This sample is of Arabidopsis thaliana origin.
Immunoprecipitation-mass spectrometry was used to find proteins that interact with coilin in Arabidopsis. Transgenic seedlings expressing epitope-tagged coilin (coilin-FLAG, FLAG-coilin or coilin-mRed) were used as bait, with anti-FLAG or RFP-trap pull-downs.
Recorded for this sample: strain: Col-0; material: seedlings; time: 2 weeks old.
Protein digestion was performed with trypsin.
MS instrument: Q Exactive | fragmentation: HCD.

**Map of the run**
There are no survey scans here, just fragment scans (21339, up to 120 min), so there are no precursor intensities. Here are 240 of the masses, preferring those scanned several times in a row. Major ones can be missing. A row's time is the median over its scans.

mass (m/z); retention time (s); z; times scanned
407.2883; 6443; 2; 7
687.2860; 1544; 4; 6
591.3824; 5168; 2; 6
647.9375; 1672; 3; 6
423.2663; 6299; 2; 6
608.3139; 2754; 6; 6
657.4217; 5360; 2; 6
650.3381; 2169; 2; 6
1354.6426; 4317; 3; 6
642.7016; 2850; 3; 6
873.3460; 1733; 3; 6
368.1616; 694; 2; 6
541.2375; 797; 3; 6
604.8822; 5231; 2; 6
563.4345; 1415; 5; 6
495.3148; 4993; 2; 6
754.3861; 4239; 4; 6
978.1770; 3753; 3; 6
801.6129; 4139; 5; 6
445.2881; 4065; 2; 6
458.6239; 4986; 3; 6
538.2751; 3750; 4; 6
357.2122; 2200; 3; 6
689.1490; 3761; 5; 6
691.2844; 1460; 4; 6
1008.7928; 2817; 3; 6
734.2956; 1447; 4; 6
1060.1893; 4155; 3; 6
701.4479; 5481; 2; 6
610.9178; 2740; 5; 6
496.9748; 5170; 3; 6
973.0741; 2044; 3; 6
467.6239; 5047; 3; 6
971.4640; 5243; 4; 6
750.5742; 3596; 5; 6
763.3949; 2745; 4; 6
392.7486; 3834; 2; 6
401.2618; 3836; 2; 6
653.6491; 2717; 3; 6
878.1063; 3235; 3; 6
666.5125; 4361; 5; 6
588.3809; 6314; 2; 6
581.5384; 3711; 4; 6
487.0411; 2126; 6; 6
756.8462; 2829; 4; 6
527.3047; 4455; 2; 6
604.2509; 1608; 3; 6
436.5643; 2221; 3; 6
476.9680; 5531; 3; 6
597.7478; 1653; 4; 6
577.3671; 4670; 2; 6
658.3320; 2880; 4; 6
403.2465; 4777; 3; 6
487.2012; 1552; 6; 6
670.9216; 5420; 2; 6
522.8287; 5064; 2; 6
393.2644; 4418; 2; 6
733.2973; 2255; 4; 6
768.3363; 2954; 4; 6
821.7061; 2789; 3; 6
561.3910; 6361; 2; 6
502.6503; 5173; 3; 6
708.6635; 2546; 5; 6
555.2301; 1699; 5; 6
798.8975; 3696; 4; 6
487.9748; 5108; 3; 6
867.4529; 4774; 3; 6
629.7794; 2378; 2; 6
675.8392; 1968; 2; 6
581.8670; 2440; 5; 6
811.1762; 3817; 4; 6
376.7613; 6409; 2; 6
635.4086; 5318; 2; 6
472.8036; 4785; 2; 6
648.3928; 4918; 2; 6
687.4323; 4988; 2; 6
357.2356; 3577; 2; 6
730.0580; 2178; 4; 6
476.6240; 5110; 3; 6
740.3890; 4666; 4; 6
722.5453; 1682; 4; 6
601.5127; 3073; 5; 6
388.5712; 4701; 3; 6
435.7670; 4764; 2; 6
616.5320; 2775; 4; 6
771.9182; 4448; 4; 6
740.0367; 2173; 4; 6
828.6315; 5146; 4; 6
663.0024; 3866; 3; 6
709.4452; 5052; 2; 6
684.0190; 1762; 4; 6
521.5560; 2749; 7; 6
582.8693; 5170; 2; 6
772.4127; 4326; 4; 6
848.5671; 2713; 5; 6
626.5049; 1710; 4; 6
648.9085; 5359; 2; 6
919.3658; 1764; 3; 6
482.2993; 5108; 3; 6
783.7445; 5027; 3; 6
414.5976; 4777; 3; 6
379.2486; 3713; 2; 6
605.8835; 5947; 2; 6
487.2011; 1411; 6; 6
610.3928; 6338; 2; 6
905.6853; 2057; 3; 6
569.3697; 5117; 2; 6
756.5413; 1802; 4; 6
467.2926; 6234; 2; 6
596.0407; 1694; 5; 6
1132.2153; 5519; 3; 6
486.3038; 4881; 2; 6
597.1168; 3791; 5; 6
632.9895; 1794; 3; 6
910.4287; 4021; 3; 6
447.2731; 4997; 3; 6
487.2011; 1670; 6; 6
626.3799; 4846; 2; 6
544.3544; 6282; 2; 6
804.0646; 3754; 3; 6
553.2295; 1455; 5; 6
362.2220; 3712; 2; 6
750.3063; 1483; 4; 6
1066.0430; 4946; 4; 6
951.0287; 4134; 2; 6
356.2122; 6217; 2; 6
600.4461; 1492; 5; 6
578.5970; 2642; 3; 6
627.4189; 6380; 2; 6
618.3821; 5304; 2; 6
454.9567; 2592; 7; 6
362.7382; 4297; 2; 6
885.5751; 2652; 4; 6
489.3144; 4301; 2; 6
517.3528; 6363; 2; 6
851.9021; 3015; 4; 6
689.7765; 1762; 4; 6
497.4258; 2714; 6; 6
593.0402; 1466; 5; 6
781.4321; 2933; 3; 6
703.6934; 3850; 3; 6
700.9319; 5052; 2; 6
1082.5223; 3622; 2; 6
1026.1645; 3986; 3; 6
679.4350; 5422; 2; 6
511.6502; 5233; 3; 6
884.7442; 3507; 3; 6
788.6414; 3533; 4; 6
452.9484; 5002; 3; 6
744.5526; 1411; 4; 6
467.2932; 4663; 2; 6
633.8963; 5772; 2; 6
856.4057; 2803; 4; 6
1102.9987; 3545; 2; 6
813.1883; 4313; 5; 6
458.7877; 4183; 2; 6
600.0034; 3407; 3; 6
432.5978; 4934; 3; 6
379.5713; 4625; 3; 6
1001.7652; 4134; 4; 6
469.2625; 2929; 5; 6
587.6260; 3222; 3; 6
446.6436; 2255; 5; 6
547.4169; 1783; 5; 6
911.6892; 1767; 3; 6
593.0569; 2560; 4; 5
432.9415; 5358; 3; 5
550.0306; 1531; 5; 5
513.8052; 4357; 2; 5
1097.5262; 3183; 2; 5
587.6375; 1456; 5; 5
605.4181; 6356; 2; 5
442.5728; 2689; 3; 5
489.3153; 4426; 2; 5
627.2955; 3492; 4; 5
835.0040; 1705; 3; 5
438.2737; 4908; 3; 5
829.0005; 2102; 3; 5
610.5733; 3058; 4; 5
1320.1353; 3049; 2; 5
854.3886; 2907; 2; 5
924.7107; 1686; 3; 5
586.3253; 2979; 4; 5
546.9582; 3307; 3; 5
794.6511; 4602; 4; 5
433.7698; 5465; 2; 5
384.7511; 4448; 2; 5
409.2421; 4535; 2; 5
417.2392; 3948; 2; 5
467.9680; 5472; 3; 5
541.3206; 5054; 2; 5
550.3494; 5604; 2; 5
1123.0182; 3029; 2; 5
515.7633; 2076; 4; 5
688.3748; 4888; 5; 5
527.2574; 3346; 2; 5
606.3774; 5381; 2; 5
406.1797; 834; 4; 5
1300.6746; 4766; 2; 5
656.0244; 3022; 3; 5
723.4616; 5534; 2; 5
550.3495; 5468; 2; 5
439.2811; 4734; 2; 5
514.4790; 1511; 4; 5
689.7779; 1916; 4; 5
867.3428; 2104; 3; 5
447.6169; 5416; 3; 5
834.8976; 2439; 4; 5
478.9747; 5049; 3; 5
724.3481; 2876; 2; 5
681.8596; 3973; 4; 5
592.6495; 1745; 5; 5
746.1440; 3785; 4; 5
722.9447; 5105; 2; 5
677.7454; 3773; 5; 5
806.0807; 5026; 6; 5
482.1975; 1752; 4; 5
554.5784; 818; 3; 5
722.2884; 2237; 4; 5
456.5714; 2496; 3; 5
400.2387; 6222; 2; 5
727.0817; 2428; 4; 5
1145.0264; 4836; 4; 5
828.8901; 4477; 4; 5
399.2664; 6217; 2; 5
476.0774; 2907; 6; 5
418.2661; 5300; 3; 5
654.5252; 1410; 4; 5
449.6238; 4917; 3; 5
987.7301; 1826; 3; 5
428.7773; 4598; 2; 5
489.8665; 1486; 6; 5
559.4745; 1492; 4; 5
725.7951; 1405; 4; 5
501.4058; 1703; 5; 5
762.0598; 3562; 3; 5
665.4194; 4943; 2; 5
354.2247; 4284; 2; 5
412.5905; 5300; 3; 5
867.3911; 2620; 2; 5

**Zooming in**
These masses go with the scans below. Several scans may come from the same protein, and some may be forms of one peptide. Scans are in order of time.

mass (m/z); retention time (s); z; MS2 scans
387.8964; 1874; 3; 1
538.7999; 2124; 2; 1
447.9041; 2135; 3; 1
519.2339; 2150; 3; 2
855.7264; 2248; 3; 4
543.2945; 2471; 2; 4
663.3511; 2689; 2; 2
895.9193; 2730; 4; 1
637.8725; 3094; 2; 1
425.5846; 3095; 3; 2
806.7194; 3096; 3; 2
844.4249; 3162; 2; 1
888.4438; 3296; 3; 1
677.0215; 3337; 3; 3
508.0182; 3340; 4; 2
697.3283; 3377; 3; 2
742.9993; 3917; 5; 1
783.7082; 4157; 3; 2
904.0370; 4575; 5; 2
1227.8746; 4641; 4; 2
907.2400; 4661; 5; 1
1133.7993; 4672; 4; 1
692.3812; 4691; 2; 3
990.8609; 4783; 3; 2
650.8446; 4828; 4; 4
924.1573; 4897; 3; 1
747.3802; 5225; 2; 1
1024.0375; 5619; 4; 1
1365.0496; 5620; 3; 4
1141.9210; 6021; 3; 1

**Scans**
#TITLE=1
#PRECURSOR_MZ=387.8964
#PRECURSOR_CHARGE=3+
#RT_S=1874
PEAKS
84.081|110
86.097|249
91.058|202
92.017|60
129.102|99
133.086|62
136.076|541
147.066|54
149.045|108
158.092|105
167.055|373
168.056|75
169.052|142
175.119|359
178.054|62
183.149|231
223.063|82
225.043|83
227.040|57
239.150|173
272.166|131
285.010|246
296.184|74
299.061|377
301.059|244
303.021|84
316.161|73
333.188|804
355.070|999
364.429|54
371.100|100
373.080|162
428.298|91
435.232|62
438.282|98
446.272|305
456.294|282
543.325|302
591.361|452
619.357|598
Candidates, best first:
* VRISYPISAR - 0.99
Interpreted peaks:
* 86.097 = L/I immonium
* 136.076 = Y immonium
* 158.092 = y1-NH3
* 175.119 = y1
* 239.150 = b2-NH3
* 272.166 = y5^2
* 316.161 = y3-NH3
* 333.188 = y3
* 428.298 = a4
* 438.282 = b4-H2O
* 446.272 = y4
* 456.294 = b4
* 543.325 = y5
* 591.361 = a5
* 619.357 = b5

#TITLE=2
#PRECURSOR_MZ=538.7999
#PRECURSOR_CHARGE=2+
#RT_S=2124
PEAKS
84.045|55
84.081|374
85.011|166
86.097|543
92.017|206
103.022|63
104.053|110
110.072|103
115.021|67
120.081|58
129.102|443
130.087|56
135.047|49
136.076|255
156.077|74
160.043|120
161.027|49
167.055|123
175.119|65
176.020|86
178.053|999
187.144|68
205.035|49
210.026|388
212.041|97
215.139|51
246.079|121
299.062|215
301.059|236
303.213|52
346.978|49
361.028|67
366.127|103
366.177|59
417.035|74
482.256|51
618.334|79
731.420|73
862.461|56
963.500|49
Candidates, best first:
* ITMIWEKR - 0.99
Interpreted peaks:
* 84.045 = E-H2O immonium
* 84.081 = K-NH3 immonium
* 86.097 = L/I immonium
* 104.053 = M immonium
* 175.119 = y1
* 187.144 = a2
* 215.139 = b2
* 303.213 = y2
* 482.256 = y7^2
* 618.334 = y4
* 731.420 = y5
* 862.461 = y6
* 963.500 = y7

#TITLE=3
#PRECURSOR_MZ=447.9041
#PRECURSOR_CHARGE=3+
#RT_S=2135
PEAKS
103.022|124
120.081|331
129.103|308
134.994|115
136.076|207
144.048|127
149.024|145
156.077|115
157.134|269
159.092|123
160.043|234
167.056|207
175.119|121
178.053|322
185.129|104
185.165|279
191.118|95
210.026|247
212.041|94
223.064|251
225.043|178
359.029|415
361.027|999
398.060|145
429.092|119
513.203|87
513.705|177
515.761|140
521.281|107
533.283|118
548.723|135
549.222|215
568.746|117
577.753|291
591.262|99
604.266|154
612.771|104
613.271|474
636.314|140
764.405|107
Candidates, best first:
* LVAFM[+15.9949]KDFQAR - 0.90
Interpreted peaks:
* 120.081 = F immonium
* 175.119 = y1
* 185.165 = a2
* 521.281 = y4
* 636.314 = y5
* 764.405 = y6

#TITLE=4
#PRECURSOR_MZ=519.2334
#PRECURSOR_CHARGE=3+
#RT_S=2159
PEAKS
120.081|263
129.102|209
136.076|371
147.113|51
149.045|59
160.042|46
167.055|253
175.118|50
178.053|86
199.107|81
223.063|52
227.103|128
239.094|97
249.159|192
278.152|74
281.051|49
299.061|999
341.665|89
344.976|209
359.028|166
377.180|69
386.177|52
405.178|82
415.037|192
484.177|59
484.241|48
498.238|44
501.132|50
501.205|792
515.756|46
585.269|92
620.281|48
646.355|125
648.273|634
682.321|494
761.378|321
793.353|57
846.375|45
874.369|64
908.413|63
Candidates, best first:
* RNDDFPEPSGYMK - 0.99
Interpreted peaks:
* 120.081 = F immonium
* 129.102 = y1-H2O
* 136.076 = Y immonium
* 147.113 = y1
* 199.107 = internal PE-CO
* 227.103 = internal PE
* 278.152 = y2
* 341.665 = y6^2
* 386.177 = b3
* 405.178 = internal PSGY
* 484.177 = b4-NH3
* 498.238 = y4
* 501.205 = b4
* 585.269 = y5
* 620.281 = a5
* 648.273 = b5
* 682.321 = y6
* 793.353 = y7-H2O
* 846.375 = a7
* 874.369 = b7
* 908.413 = y8

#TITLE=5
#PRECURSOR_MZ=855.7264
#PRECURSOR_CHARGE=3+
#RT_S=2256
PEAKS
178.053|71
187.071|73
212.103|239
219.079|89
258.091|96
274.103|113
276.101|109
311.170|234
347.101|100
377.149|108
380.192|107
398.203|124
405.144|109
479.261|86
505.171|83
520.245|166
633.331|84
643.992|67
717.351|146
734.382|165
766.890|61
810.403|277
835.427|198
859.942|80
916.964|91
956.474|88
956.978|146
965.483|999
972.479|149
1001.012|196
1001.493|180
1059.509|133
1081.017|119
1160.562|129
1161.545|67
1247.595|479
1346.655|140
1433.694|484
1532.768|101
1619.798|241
Candidates, best first:
* MSGEC[+57.0215]APNVSVSVSTSHTTISGGGSR - 0.99
Interpreted peaks:
* 187.071 = internal GE
* 212.103 = internal PN
* 219.079 = b2
* 258.091 = b3-H2O
* 274.103 = internal SGE
* 276.101 = b3
* 311.170 = internal PNV
* 347.101 = internal GEC[+57.0215]
* 377.149 = a4
* 398.203 = internal PNVS
* 405.144 = b4
* 520.245 = y6
* 633.331 = y7
* 717.351 = y15^2
* 734.382 = y8
* 766.890 = y16^2
* 810.403 = y17^2
* 835.427 = y9
* 859.942 = y18^2
* 916.964 = y19^2
* 956.474 = y20-H2O^2
* 956.978 = y20-NH3^2
* 965.483 = y20^2
* 972.479 = y10
* 1001.012 = y21^2
* 1059.509 = y11
* 1081.017 = y22^2
* 1160.562 = y12
* 1247.595 = y13
* 1346.655 = y14
* 1433.694 = y15
* 1532.768 = y16
* 1619.798 = y17

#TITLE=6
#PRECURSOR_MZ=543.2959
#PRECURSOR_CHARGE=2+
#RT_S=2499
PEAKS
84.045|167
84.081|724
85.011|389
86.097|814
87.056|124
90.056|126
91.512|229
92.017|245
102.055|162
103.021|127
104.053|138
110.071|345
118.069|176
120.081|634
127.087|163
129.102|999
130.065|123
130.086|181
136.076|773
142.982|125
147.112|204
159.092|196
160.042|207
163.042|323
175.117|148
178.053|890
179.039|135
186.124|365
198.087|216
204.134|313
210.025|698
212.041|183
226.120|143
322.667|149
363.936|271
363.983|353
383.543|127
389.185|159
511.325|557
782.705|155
Candidates, best first: no reliable match

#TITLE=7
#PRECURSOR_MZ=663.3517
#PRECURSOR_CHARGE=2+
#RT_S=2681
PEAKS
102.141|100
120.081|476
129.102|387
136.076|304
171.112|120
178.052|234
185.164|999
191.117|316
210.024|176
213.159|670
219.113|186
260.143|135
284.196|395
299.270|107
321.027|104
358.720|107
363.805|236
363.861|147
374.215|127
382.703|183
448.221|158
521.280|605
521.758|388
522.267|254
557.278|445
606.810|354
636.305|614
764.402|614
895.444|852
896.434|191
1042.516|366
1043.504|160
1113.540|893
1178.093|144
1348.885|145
Relative to scan 3, the neutral mass is about 16.00 Da lighter. The peaks in common include scan 3's y4, y5 and y6.
Candidates, best first:
* LVAFMKDFQAR - 0.90
Interpreted peaks:
* 120.081 = F immonium
* 171.112 = internal VA
* 185.164 = a2
* 191.117 = internal AF-CO
* 213.159 = b2
* 219.113 = internal AF
* 260.143 = internal MK
* 284.196 = b3
* 374.215 = y3
* 382.703 = y6^2
* 448.221 = y7^2
* 521.280 = y4
* 521.758 = y8^2
* 557.278 = y9^2
* 606.810 = y10^2
* 636.305 = y5
* 764.402 = y6
* 895.444 = y7
* 1042.516 = y8
* 1113.540 = y9

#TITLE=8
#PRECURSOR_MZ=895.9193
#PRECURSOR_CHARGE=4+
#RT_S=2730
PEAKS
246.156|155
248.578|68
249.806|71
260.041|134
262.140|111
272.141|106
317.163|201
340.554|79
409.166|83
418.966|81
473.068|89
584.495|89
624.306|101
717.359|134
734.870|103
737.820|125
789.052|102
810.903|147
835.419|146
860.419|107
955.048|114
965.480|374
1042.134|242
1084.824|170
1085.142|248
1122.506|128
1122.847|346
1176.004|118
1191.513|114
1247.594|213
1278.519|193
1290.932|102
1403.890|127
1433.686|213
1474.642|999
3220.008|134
Candidates, best first:
* TLLEGEESRMSGEC[+57.0215]APNVSVSVSTSHTTISGGGSR via the M+1 peak - 0.30
* TLLEGEESR[+0.9840]MSGEC[+57.0215]APNVSVSVSTSHTTISGGGSR - 0.10
Interpreted peaks (best match):
* 317.163 = y7^2
* 624.306 = y13^2
* 717.359 = y15^2
* 835.419 = y9
* 965.480 = y20^2
* 1084.824 = y32^3
* 1122.506 = y33^3
* 1122.847 = y33^3 13C
* 1247.594 = y13
* 1433.686 = y15

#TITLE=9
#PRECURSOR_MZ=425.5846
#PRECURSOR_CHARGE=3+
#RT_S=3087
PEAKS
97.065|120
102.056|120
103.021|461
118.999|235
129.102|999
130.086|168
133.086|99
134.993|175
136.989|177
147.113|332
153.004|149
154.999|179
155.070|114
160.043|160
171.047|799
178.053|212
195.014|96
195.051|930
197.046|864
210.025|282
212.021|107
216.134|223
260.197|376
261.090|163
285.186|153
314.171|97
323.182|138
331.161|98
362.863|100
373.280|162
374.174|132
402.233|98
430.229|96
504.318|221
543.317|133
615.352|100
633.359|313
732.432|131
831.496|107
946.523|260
Candidates, best first:
* ISKDVVEMLLK - 0.99
Interpreted peaks:
* 102.056 = E immonium
* 129.102 = y1-H2O
* 130.086 = y1-NH3
* 147.113 = y1
* 260.197 = y2
* 314.171 = internal DVV
* 331.161 = internal SKD
* 373.280 = y3
* 374.174 = internal EML
* 430.229 = internal SKDV
* 504.318 = y4
* 543.317 = b5
* 615.352 = y5-H2O
* 633.359 = y5
* 732.432 = y6
* 831.496 = y7
* 946.523 = y8

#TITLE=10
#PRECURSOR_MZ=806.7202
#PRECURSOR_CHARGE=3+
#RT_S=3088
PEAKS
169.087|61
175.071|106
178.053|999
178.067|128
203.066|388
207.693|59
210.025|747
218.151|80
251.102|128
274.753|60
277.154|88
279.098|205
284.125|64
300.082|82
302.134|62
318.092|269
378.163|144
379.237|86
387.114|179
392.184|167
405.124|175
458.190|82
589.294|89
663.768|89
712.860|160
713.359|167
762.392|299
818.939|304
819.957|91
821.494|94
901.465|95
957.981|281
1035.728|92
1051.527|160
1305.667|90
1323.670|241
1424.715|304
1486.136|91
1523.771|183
Candidates, best first:
* SDDSVDYIVTGSWGDKAFKEAK - 0.90
Interpreted peaks:
* 175.071 = a2
* 203.066 = b2
* 218.151 = y2
* 251.102 = internal DY-CO
* 277.154 = internal YI
* 279.098 = internal DY
* 284.125 = internal DSV-H2O
* 300.082 = b3-H2O
* 302.134 = internal DSV
* 318.092 = b3
* 378.163 = internal VDY
* 387.114 = b4-H2O
* 392.184 = internal DYI
* 405.124 = b4
* 712.860 = y13^2
* 713.359 = y13^2 13C
* 762.392 = y14^2
* 818.939 = y15^2
* 821.494 = y7
* 957.981 = y17^2
* 1305.667 = y12-H2O
* 1323.670 = y12
* 1424.715 = y13
* 1523.771 = y14

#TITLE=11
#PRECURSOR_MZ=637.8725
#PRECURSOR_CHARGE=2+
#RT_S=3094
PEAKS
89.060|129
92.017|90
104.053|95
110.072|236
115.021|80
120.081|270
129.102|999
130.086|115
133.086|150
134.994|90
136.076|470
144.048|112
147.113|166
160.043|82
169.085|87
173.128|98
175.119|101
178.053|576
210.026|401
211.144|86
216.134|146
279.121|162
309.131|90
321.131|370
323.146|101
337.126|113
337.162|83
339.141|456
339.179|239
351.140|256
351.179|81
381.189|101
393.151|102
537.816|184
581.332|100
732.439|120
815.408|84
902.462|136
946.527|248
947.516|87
Same neutral mass as scan 9, at another charge and at about the same time. Recurring here: scan 9's y1, y6 and y8.
Candidates, best first:
* ISKDVVEMLLK - 0.99
Interpreted peaks:
* 104.053 = M immonium
* 129.102 = y1-H2O
* 130.086 = y1-NH3
* 147.113 = y1
* 173.128 = a2
* 537.816 = y9^2
* 581.332 = y10^2
* 732.439 = y6
* 902.462 = b8
* 946.527 = y8

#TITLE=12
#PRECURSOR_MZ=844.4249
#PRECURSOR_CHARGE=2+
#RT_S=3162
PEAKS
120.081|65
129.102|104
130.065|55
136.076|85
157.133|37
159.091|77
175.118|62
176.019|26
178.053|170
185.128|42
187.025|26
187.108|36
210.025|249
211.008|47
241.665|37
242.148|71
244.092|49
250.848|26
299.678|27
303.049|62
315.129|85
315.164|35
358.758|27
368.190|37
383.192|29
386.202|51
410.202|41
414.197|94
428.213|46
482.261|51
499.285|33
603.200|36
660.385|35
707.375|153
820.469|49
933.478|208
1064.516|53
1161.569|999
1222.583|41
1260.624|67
Candidates, best first:
* IAGADVPMPYAANLER - 0.90
Interpreted peaks:
* 136.076 = Y immonium
* 157.133 = a2
* 175.118 = y1
* 185.128 = b2
* 242.148 = b3
* 244.092 = internal GAD
* 315.129 = internal AGAD
* 383.192 = internal ADVP
* 410.202 = b5-H2O
* 428.213 = b5
* 933.478 = y8
* 1064.516 = y9
* 1161.569 = y10

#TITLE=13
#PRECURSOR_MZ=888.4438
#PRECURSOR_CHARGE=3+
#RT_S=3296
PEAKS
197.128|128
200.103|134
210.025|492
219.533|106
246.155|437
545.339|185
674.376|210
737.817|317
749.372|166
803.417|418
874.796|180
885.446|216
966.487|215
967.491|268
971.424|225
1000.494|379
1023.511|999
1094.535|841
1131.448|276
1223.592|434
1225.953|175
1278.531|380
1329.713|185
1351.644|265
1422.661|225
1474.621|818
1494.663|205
Candidates, best first:
* TIKAENDLDVAAAQEAGYEESLVAR - 0.90
Interpreted peaks:
* 197.128 = b2-H2O
* 200.103 = internal AQ
* 246.155 = y2
* 545.339 = y5
* 674.376 = y6
* 803.417 = y7
* 966.487 = y8
* 1000.494 = b9
* 1023.511 = y9
* 1094.535 = y10
* 1223.592 = y11
* 1351.644 = y12
* 1422.661 = y13

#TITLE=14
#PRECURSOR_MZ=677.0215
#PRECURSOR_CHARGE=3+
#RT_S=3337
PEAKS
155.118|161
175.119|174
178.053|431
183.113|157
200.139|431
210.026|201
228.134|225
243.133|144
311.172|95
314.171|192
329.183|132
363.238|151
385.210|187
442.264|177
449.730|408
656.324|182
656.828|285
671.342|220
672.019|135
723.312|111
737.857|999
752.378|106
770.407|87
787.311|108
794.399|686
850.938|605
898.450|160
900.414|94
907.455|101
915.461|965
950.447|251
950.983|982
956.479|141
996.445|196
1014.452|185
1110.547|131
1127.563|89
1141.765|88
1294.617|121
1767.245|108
Candidates, best first:
* KAELLYNAIDESRGFFR - 0.99
Interpreted peaks:
* 175.119 = y1
* 183.113 = b2-NH3
* 200.139 = b2
* 243.133 = internal EL
* 311.172 = b3-H2O
* 314.171 = internal AEL
* 329.183 = b3
* 385.210 = y6^2
* 442.264 = b4
* 449.730 = y7^2
* 656.324 = y11^2
* 656.828 = y11^2 13C
* 671.342 = precursor-NH3^3
* 737.857 = y12^2
* 752.378 = y6-NH3
* 794.399 = y13^2
* 850.938 = y14^2
* 898.450 = y7
* 915.461 = y15^2
* 950.983 = y16^2
* 996.445 = y8-NH3
* 1294.617 = y11-NH3

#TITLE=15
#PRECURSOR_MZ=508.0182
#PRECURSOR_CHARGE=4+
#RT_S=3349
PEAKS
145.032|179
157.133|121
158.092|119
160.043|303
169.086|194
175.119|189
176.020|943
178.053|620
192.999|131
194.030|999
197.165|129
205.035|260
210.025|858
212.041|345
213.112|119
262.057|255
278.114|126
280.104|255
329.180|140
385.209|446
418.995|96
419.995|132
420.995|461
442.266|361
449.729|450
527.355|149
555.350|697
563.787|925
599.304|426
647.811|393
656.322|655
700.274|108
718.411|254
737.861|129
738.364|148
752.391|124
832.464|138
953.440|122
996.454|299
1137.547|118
The same neutral mass as scan 14, in a different charge state and at about the same time. Shared peaks include scan 14's b3, b4, y1, y6^2, y7^2, y11^2 and y12^2.
Candidates, best first:
* KAELLYNAIDESRGFFR - 0.99
Interpreted peaks:
* 158.092 = y1-NH3
* 175.119 = y1
* 278.114 = internal YN
* 329.180 = b3
* 385.209 = y6^2
* 442.266 = b4
* 449.729 = y7^2
* 527.355 = a5
* 555.350 = b5
* 563.787 = y9^2
* 599.304 = y10^2
* 647.811 = y11-NH3^2
* 656.322 = y11^2
* 718.411 = b6
* 737.861 = y12^2
* 738.364 = y12^2 13C
* 752.391 = b13^2
* 832.464 = b7
* 996.454 = y8-NH3

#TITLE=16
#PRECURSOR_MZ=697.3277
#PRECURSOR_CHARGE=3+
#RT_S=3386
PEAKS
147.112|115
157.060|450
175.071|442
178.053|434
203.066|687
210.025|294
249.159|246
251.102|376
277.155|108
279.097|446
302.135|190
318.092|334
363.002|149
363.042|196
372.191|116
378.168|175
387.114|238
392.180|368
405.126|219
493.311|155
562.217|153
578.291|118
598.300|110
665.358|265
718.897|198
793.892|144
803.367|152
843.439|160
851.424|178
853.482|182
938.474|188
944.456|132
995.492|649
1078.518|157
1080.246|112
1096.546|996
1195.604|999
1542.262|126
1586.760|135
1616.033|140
Relative to scan 10, the neutral mass is about 328.18 Da lighter. The peaks in common include that scan's b2, b3 and b4. Moved by the same mass, divided by the ion's charge: scan 10's y7 to 493.311 (y4 here), y12 to 995.492 (y9 here), y13 to 1096.546 (y10 here), y14 to 1195.604 (y11 here), y14^2 to 598.300 (y11^2 here).
Candidates, best first:
* SDDSVDYIVTGSWGDKAFK - 0.99
Interpreted peaks:
* 147.112 = y1
* 175.071 = a2
* 203.066 = b2
* 251.102 = internal DY-CO
* 277.155 = y2-NH3
* 279.097 = internal DY
* 302.135 = internal DSV
* 318.092 = b3
* 378.168 = internal VDY
* 387.114 = b4-H2O
* 392.180 = internal DYI
* 405.126 = b4
* 493.311 = y4
* 598.300 = y11^2
* 665.358 = y6
* 793.892 = y14^2
* 843.439 = y15^2
* 938.474 = y8
* 944.456 = y17^2
* 995.492 = y9
* 1078.518 = y10-H2O
* 1096.546 = y10
* 1195.604 = y11
* 1586.760 = y14

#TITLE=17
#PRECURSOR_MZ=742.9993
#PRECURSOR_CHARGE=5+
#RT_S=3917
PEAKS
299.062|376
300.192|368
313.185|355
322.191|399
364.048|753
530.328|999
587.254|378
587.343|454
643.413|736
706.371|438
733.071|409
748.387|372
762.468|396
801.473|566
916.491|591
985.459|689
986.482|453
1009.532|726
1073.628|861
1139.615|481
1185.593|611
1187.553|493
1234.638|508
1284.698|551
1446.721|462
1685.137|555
Candidates, best first:
* KKPDPAIYNLAAETLGVDPSKC[+57.0215]VVVEDSAIGLAAAK - 0.60
Interpreted peaks:
* 313.185 = internal PSK
* 530.328 = y6
* 643.413 = y7
* 706.371 = b13^2
* 748.387 = b14-NH3^2
* 801.473 = y9
* 916.491 = y10
* 1009.532 = b9-H2O
* 1234.638 = b23^2
* 1446.721 = b27-H2O^2

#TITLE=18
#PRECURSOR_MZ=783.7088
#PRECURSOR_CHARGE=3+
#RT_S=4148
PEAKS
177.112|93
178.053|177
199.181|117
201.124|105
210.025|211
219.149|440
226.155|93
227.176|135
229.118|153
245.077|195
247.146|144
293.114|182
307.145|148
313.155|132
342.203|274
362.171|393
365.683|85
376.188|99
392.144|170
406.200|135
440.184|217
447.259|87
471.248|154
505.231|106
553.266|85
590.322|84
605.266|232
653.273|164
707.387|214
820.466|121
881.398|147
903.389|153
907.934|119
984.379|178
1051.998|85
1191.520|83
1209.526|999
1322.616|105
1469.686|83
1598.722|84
Candidates, best first:
* VFDIIYEFIPKSEDSC[+57.0215]VC[+57.0215]K - 0.99
Interpreted peaks:
* 199.181 = internal II-CO
* 201.124 = internal DI-CO
* 219.149 = a2
* 226.155 = internal PK
* 227.176 = internal II
* 229.118 = internal DI
* 245.077 = internal ED
* 247.146 = b2
* 293.114 = internal YE
* 307.145 = y2
* 342.203 = internal DII
* 362.171 = b3
* 376.188 = internal FDI
* 406.200 = internal IYE
* 440.184 = internal YEF
* 553.266 = internal IYEF
* 605.266 = y10^2
* 653.273 = y5
* 881.398 = y14^2
* 984.379 = y8
* 1051.998 = y17^2
* 1191.520 = y10-H2O
* 1209.526 = y10
* 1322.616 = y11
* 1469.686 = y12
* 1598.722 = y13

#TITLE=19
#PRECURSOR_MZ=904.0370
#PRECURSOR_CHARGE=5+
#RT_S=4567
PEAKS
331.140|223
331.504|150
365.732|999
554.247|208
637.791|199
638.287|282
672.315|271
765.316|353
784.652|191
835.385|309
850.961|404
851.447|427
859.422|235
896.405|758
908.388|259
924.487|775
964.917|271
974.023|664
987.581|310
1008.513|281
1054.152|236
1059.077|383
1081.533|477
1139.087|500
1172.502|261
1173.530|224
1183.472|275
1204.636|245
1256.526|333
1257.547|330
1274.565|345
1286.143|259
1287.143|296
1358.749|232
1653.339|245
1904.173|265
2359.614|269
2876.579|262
Candidates, best first:
* IHDENSSLYNTPPC[+57.0215]FGIYMC[+57.0215]GLVFDDLLEQGGLKEVEKK - 0.90
Interpreted peaks:
* 331.140 = internal C[+57.0215]GL
* 637.791 = b11^2
* 638.287 = b11^2 13C
* 672.315 = internal PPC[+57.0215]FGI
* 765.316 = b7-H2O
* 850.961 = y15^2
* 896.405 = b8
* 908.388 = b16-NH3^2
* 924.487 = y16^2
* 964.917 = b17-NH3^2
* 974.023 = y17^2
* 987.581 = y9
* 1059.077 = y19^2
* 1081.533 = y28^3
* 1139.087 = y20^2
* 1173.530 = b10
* 1257.547 = b11-NH3
* 1274.565 = b11
* 1286.143 = y22^2

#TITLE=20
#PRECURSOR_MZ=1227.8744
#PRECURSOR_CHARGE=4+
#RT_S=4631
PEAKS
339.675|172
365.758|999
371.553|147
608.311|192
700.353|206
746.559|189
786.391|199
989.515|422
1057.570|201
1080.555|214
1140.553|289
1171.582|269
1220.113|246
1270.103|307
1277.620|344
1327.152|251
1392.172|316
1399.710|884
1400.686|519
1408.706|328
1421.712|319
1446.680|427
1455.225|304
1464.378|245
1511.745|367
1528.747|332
Candidates, best first:
* FLEQQNQVLQTKWELLQQVDTSTRTHNLEPYFESFINNLR via the M+1 peak - 0.50
Interpreted peaks:
* 700.353 = y11^2
* 1220.113 = y20^2
* 1277.620 = y21^2
* 1327.152 = y22^2
* 1399.710 = y11
* 1446.680 = y24-NH3^2
* 1455.225 = y24^2
* 1511.745 = y25^2
* 1528.747 = y12

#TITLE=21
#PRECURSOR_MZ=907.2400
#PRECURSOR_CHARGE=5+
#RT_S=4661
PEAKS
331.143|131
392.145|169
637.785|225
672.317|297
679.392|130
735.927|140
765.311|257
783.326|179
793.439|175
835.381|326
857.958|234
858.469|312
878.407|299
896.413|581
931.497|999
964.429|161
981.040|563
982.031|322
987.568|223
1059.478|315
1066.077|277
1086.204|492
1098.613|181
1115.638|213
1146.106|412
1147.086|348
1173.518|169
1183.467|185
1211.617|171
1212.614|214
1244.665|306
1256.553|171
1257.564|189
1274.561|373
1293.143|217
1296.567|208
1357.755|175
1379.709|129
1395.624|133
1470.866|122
Against scan 19, this peptide measures about 16.01 Da heavier. Shared peaks include that scan's b8, b10, b11, b11^2 and y9.
Candidates, best first:
* IHDENSSLYNTPPC[+57.0215]FGIYM[+15.9949]C[+57.0215]GLVFDDLLEQGGLKEVEKK - 0.90
Interpreted peaks:
* 331.143 = internal C[+57.0215]GL
* 637.785 = b11^2
* 672.317 = internal PPC[+57.0215]FGI
* 679.392 = y12^2
* 735.927 = y13^2
* 765.311 = b7-H2O
* 783.326 = b7
* 793.439 = y14^2
* 878.407 = b8-H2O
* 896.413 = b8
* 964.429 = b17-H2O^2
* 987.568 = y9
* 1059.478 = b9
* 1098.613 = y10-NH3
* 1115.638 = y10
* 1173.518 = b10
* 1212.614 = y21^2
* 1244.665 = y11
* 1256.553 = b11-H2O
* 1257.564 = b11-H2O 13C
* 1274.561 = b11
* 1357.755 = y12
* 1470.866 = y13

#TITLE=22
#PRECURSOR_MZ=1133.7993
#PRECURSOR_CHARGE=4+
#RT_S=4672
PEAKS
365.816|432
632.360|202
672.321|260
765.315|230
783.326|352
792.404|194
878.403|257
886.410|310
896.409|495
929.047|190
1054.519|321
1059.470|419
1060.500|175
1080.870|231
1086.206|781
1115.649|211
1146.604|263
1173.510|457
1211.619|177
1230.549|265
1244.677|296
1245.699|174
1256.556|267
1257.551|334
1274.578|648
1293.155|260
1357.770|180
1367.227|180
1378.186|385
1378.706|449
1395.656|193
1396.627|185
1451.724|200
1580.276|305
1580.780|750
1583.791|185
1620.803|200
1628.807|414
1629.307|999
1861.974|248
Same neutral mass as scan 21, in a different charge state and at about the same time. Shared peaks include scan 21's b7, b8, b9, b10, b11, y10, y11 and y12.
Candidates, best first:
* IHDENSSLYNTPPC[+57.0215]FGIYM[+15.9949]C[+57.0215]GLVFDDLLEQGGLKEVEKK - 0.90
Interpreted peaks:
* 632.360 = y5
* 672.321 = internal PPC[+57.0215]FGI
* 765.315 = b7-H2O
* 783.326 = b7
* 878.403 = b8-H2O
* 896.409 = b8
* 1054.519 = y27^3
* 1059.470 = b9
* 1115.649 = y10
* 1173.510 = b10
* 1244.677 = y11
* 1256.556 = b11-H2O
* 1257.551 = b11-NH3
* 1274.578 = b11
* 1357.770 = y12
* 1620.803 = y28-H2O^2

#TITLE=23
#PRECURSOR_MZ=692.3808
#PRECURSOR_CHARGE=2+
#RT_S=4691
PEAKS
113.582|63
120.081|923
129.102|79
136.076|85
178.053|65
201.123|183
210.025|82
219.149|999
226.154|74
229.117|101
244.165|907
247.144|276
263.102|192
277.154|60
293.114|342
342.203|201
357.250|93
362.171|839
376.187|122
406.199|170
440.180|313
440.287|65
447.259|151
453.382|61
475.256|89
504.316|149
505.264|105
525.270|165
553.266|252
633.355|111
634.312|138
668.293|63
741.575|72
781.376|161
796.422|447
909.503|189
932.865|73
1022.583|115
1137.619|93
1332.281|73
Compared with scan 18, the neutral mass is about 965.36 Da lighter. The peaks in common include scan 18's b2 and b3. Shifted by that mass: scan 18's y10 to 244.165 (y2 here), y11 to 357.250 (y3 here), y12 to 504.316 (y4 here), y13 to 633.355 (y5 here).
Candidates, best first:
* VFDIIYEFIPK - 0.99
Interpreted peaks:
* 120.081 = F immonium
* 129.102 = y1-H2O
* 136.076 = Y immonium
* 201.123 = internal DI-CO
* 219.149 = a2
* 226.154 = y2-H2O
* 229.117 = internal DI
* 244.165 = y2
* 247.144 = b2
* 263.102 = internal FD
* 277.154 = internal IY
* 293.114 = internal YE
* 342.203 = internal DII
* 357.250 = y3
* 362.171 = b3
* 376.187 = internal FDI
* 406.199 = internal IYE
* 440.180 = internal YEF
* 447.259 = a4
* 475.256 = b4
* 504.316 = y4
* 505.264 = internal DIIY
* 553.266 = internal IYEF
* 633.355 = y5
* 796.422 = y6
* 909.503 = y7
* 1022.583 = y8
* 1137.619 = y9

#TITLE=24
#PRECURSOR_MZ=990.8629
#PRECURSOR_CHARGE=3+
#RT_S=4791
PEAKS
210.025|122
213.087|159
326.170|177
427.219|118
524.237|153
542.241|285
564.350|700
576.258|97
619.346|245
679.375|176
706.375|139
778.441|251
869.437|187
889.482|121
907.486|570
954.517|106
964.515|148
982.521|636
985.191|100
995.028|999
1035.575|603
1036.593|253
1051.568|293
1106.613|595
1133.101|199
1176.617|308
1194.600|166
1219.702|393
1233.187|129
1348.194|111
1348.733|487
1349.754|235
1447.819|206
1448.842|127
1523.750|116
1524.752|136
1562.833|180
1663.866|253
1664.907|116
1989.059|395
Candidates, best first:
* KFETLSYLPDLTDVELAKEVDYLLR - 0.99
Interpreted peaks:
* 213.087 = internal PD
* 326.170 = internal LPD
* 427.219 = internal PDLT
* 542.241 = internal PDLTD
* 564.350 = y4
* 619.346 = b5
* 679.375 = y5
* 706.375 = b6
* 778.441 = y6
* 869.437 = b7
* 889.482 = y7-H2O
* 907.486 = y7
* 964.515 = b8-H2O
* 982.521 = b8
* 985.191 = precursor-NH3^3
* 995.028 = y17^2
* 1035.575 = y8
* 1051.568 = y18^2
* 1106.613 = y9
* 1133.101 = y19^2
* 1176.617 = y20^2
* 1194.600 = b10
* 1219.702 = y10
* 1348.194 = y23^2
* 1348.733 = y11
* 1447.819 = y12
* 1523.750 = b13
* 1524.752 = b13 13C
* 1562.833 = y13
* 1663.866 = y14
* 1989.059 = y17

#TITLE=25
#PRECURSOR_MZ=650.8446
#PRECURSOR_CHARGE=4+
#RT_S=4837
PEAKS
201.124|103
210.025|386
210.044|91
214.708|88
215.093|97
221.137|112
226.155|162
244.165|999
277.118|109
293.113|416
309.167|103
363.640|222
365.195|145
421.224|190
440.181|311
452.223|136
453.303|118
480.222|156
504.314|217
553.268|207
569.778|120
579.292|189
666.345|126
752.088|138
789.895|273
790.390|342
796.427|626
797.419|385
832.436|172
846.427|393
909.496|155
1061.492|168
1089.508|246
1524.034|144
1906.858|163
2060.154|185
Compared with scan 23, this peptide measures about 1216.60 Da heavier. Recurring here: that scan's y2, y4, y6 and y7.
Candidates, best first:
* GLDGHVMEHLKVFDIIYEFIPK - 0.90
Interpreted peaks:
* 226.155 = y2-H2O
* 244.165 = y2
* 440.181 = internal YEF
* 452.223 = a5
* 480.222 = b5
* 504.314 = y4
* 553.268 = internal IYEF
* 579.292 = b6
* 789.895 = b14^2
* 790.390 = b14^2 13C
* 796.427 = y6
* 846.427 = b15^2
* 909.496 = y7
* 1089.508 = b10

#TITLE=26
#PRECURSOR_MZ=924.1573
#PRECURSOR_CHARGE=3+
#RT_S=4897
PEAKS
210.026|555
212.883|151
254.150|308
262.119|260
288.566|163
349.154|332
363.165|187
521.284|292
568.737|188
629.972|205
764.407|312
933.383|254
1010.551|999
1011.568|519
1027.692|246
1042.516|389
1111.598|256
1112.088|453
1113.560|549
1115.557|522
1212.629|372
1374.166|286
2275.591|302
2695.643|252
Against scan 7, this peptide measures about 1444.76 Da heavier. Shared peaks include scan 7's y4, y6, y8 and y9.
Candidates, best first:
* ASIYNAMPLAGVEKLVAFMKDFQAR - 0.90
Interpreted peaks:
* 254.150 = b3-H2O
* 349.154 = internal YNA
* 521.284 = y4
* 764.407 = y6
* 1010.551 = y18^2
* 1042.516 = y8
* 1111.598 = y20^2
* 1113.560 = y9
* 1212.629 = y10

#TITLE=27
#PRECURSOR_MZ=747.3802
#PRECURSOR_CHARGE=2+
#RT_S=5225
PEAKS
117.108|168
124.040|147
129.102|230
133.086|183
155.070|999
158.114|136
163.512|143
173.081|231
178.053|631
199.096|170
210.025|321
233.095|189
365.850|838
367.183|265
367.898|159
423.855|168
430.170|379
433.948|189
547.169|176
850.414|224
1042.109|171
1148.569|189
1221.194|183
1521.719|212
Candidates, best first:
* MTIGQLIEC[+57.0215]IMGK - 0.85
Interpreted peaks:
* 129.102 = y1-H2O
* 233.095 = b2
* 850.414 = y7
* 1148.569 = y10

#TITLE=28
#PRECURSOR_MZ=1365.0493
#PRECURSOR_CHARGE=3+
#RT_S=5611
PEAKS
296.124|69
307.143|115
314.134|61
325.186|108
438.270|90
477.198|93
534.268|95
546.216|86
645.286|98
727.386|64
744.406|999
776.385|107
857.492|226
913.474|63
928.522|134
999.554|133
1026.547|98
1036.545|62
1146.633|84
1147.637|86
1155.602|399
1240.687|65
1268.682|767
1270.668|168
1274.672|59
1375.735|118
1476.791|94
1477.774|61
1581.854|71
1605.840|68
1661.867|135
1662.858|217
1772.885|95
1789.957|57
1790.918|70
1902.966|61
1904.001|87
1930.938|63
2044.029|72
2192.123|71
Candidates, best first:
* AESDLRQLLEIPSEYSVLFLQGGATTQFAALPLNLC[+57.0215]K - 0.99
Interpreted peaks:
* 296.124 = internal PSE-H2O
* 307.143 = y2
* 314.134 = internal PSE
* 325.186 = internal PLN
* 438.270 = internal LPLN
* 477.198 = internal PSEY
* 534.268 = y4
* 727.386 = y6-NH3
* 744.406 = y6
* 857.492 = y7
* 913.474 = b8
* 928.522 = y8
* 999.554 = y9
* 1026.547 = b9
* 1146.633 = y10
* 1147.637 = y10 13C
* 1155.602 = b10
* 1240.687 = a11
* 1268.682 = b11
* 1274.672 = y11
* 1375.735 = y12
* 1476.791 = y13
* 1581.854 = y29-H2O^2
* 1661.867 = y16
* 1662.858 = y16 13C
* 1772.885 = y17-NH3
* 1789.957 = y17
* 1902.966 = a17
* 1930.938 = b17
* 2044.029 = b18

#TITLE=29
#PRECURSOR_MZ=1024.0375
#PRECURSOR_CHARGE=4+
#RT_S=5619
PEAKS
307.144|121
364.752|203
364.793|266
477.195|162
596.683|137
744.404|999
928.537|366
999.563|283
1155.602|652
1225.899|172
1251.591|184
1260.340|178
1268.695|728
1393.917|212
Same neutral mass as scan 28, in a different charge state and at about the same time. Recurring here: that scan's b10, b11, y2, y6, y8 and y9.
Candidates, best first:
* AESDLRQLLEIPSEYSVLFLQGGATTQFAALPLNLC[+57.0215]K - 0.60
Interpreted peaks:
* 307.144 = y2
* 477.195 = internal PSEY
* 744.404 = y6
* 928.537 = y8
* 999.563 = y9
* 1155.602 = b10
* 1268.695 = b11

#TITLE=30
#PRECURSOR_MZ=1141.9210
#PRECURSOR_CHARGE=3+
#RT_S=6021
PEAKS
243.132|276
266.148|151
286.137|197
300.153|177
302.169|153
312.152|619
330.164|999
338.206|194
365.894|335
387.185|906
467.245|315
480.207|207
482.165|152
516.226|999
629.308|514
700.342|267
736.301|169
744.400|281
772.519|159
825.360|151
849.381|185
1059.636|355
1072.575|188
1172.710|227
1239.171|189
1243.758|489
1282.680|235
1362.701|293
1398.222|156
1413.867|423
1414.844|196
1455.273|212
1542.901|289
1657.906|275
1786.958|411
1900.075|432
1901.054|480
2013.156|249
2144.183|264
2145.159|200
Candidates, best first:
* [+42.0106]-STVGELAC[+57.0215]SYAVMILEDEGIAITADKIATLVK - 0.99
Interpreted peaks:
* 243.132 = internal EL
* 286.137 = internal VGE
* 300.153 = internal GEL
* 302.169 = a3
* 312.152 = b3-H2O
* 330.164 = b3
* 387.185 = b4
* 482.165 = internal AC[+57.0215]SY
* 516.226 = b5
* 629.308 = b6
* 700.342 = b7
* 772.519 = y7
* 1059.636 = y10
* 1072.575 = y20^2
* 1172.710 = y11
* 1239.171 = y23^2
* 1243.758 = y12
* 1282.680 = y24^2
* 1362.701 = y25^2
* 1398.222 = y26^2
* 1413.867 = y14
* 1542.901 = y15
* 1657.906 = y16
* 1786.958 = y17
* 1900.075 = y18
* 2013.156 = y19
* 2144.183 = y20

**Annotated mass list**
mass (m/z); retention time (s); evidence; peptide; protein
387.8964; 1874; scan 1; VRISYPISAR; LTP5
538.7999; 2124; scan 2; ITMIWEKR; AT4G23670 protein (Q9SUR0)
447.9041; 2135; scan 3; LVAFM[+15.9949]KDFQAR; PSAT2
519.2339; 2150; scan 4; RNDDFPEPSGYMK; AT4G23670 protein (Q9SUR0)
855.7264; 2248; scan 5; MSGEC[+57.0215]APNVSVSVSTSHTTISGGGSR; KRT1 of Homo sapiens (or a close relative), a contaminant
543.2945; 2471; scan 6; unknown; -
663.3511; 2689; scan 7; LVAFMKDFQAR; PSAT2
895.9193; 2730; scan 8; TLLEGEESRMSGEC[+57.0215]APNVSVSVSTSHTTISGGGSR via the M+1 peak (only a guess); KRT1 of Homo sapiens (or a close relative), a contaminant, if the peptide is right
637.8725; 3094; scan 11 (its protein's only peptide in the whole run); ISKDVVEMLLK; VHA-G1 (rests on one peptide)
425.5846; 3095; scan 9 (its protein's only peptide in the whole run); ISKDVVEMLLK; VHA-G1 (rests on one peptide)
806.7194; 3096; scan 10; SDDSVDYIVTGSWGDKAFKEAK; PSAT2
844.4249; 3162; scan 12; IAGADVPMPYAANLER; PDH2
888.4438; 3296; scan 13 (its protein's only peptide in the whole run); TIKAENDLDVAAAQEAGYEESLVAR; P5CSB (rests on one peptide)
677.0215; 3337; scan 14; KAELLYNAIDESRGFFR; PSAT2
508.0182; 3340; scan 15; KAELLYNAIDESRGFFR; PSAT2
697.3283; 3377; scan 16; SDDSVDYIVTGSWGDKAFK; PSAT2
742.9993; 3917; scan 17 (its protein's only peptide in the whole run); KKPDPAIYNLAAETLGVDPSKC[+57.0215]VVVEDSAIGLAAAK (uncertain); CBBY, if the peptide is right (rests on one peptide)
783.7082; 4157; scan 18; VFDIIYEFIPKSEDSC[+57.0215]VC[+57.0215]K; AT4G23670 protein (Q9SUR0)
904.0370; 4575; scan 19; IHDENSSLYNTPPC[+57.0215]FGIYMC[+57.0215]GLVFDDLLEQGGLKEVEKK; PSAT2
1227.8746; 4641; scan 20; FLEQQNQVLQTKWELLQQVDTSTRTHNLEPYFESFINNLR via the M+1 peak (uncertain); KRT1 of Homo sapiens (or a close relative), a contaminant, if the peptide is right
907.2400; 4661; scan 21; IHDENSSLYNTPPC[+57.0215]FGIYM[+15.9949]C[+57.0215]GLVFDDLLEQGGLKEVEKK; PSAT2
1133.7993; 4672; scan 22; IHDENSSLYNTPPC[+57.0215]FGIYM[+15.9949]C[+57.0215]GLVFDDLLEQGGLKEVEKK; PSAT2
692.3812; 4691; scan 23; VFDIIYEFIPK; AT4G23670 protein (Q9SUR0)
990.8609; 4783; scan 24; KFETLSYLPDLTDVELAKEVDYLLR; RBCS-1B
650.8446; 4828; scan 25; GLDGHVMEHLKVFDIIYEFIPK; AT4G23670 protein (Q9SUR0)
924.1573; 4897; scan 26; ASIYNAMPLAGVEKLVAFMKDFQAR; PSAT2
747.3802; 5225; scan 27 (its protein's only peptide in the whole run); MTIGQLIEC[+57.0215]IMGK; NRPB2 (rests on one peptide)
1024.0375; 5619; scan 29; AESDLRQLLEIPSEYSVLFLQGGATTQFAALPLNLC[+57.0215]K (uncertain); PSAT2, if the peptide is right
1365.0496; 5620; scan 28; AESDLRQLLEIPSEYSVLFLQGGATTQFAALPLNLC[+57.0215]K; PSAT2
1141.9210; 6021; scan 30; [+42.0106]-STVGELAC[+57.0215]SYAVMILEDEGIAITADKIATLVK; Pyruvate dehydrogenase E1 component subunit alpha (A0A7G2DRX4) (or a close relative)

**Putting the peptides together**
- Scans 2, 4, 18, 23 and 25: 5 peptides of AT4G23670 protein (At4g23670, Q9SUR0). These scans cover residues 86-135 of its 151 residues.
- Scans 3, 7, 10, 14, 15, 16, 19, 21, 22, 26 and 28: 7 peptides of Phosphoserine aminotransferase 2, chloroplastic (PSAT2, Q9SHP0). These scans cover residues 112-170, 289-327, 331-347 and 396-420 of its 422 residues. Scan 29 may belong here too.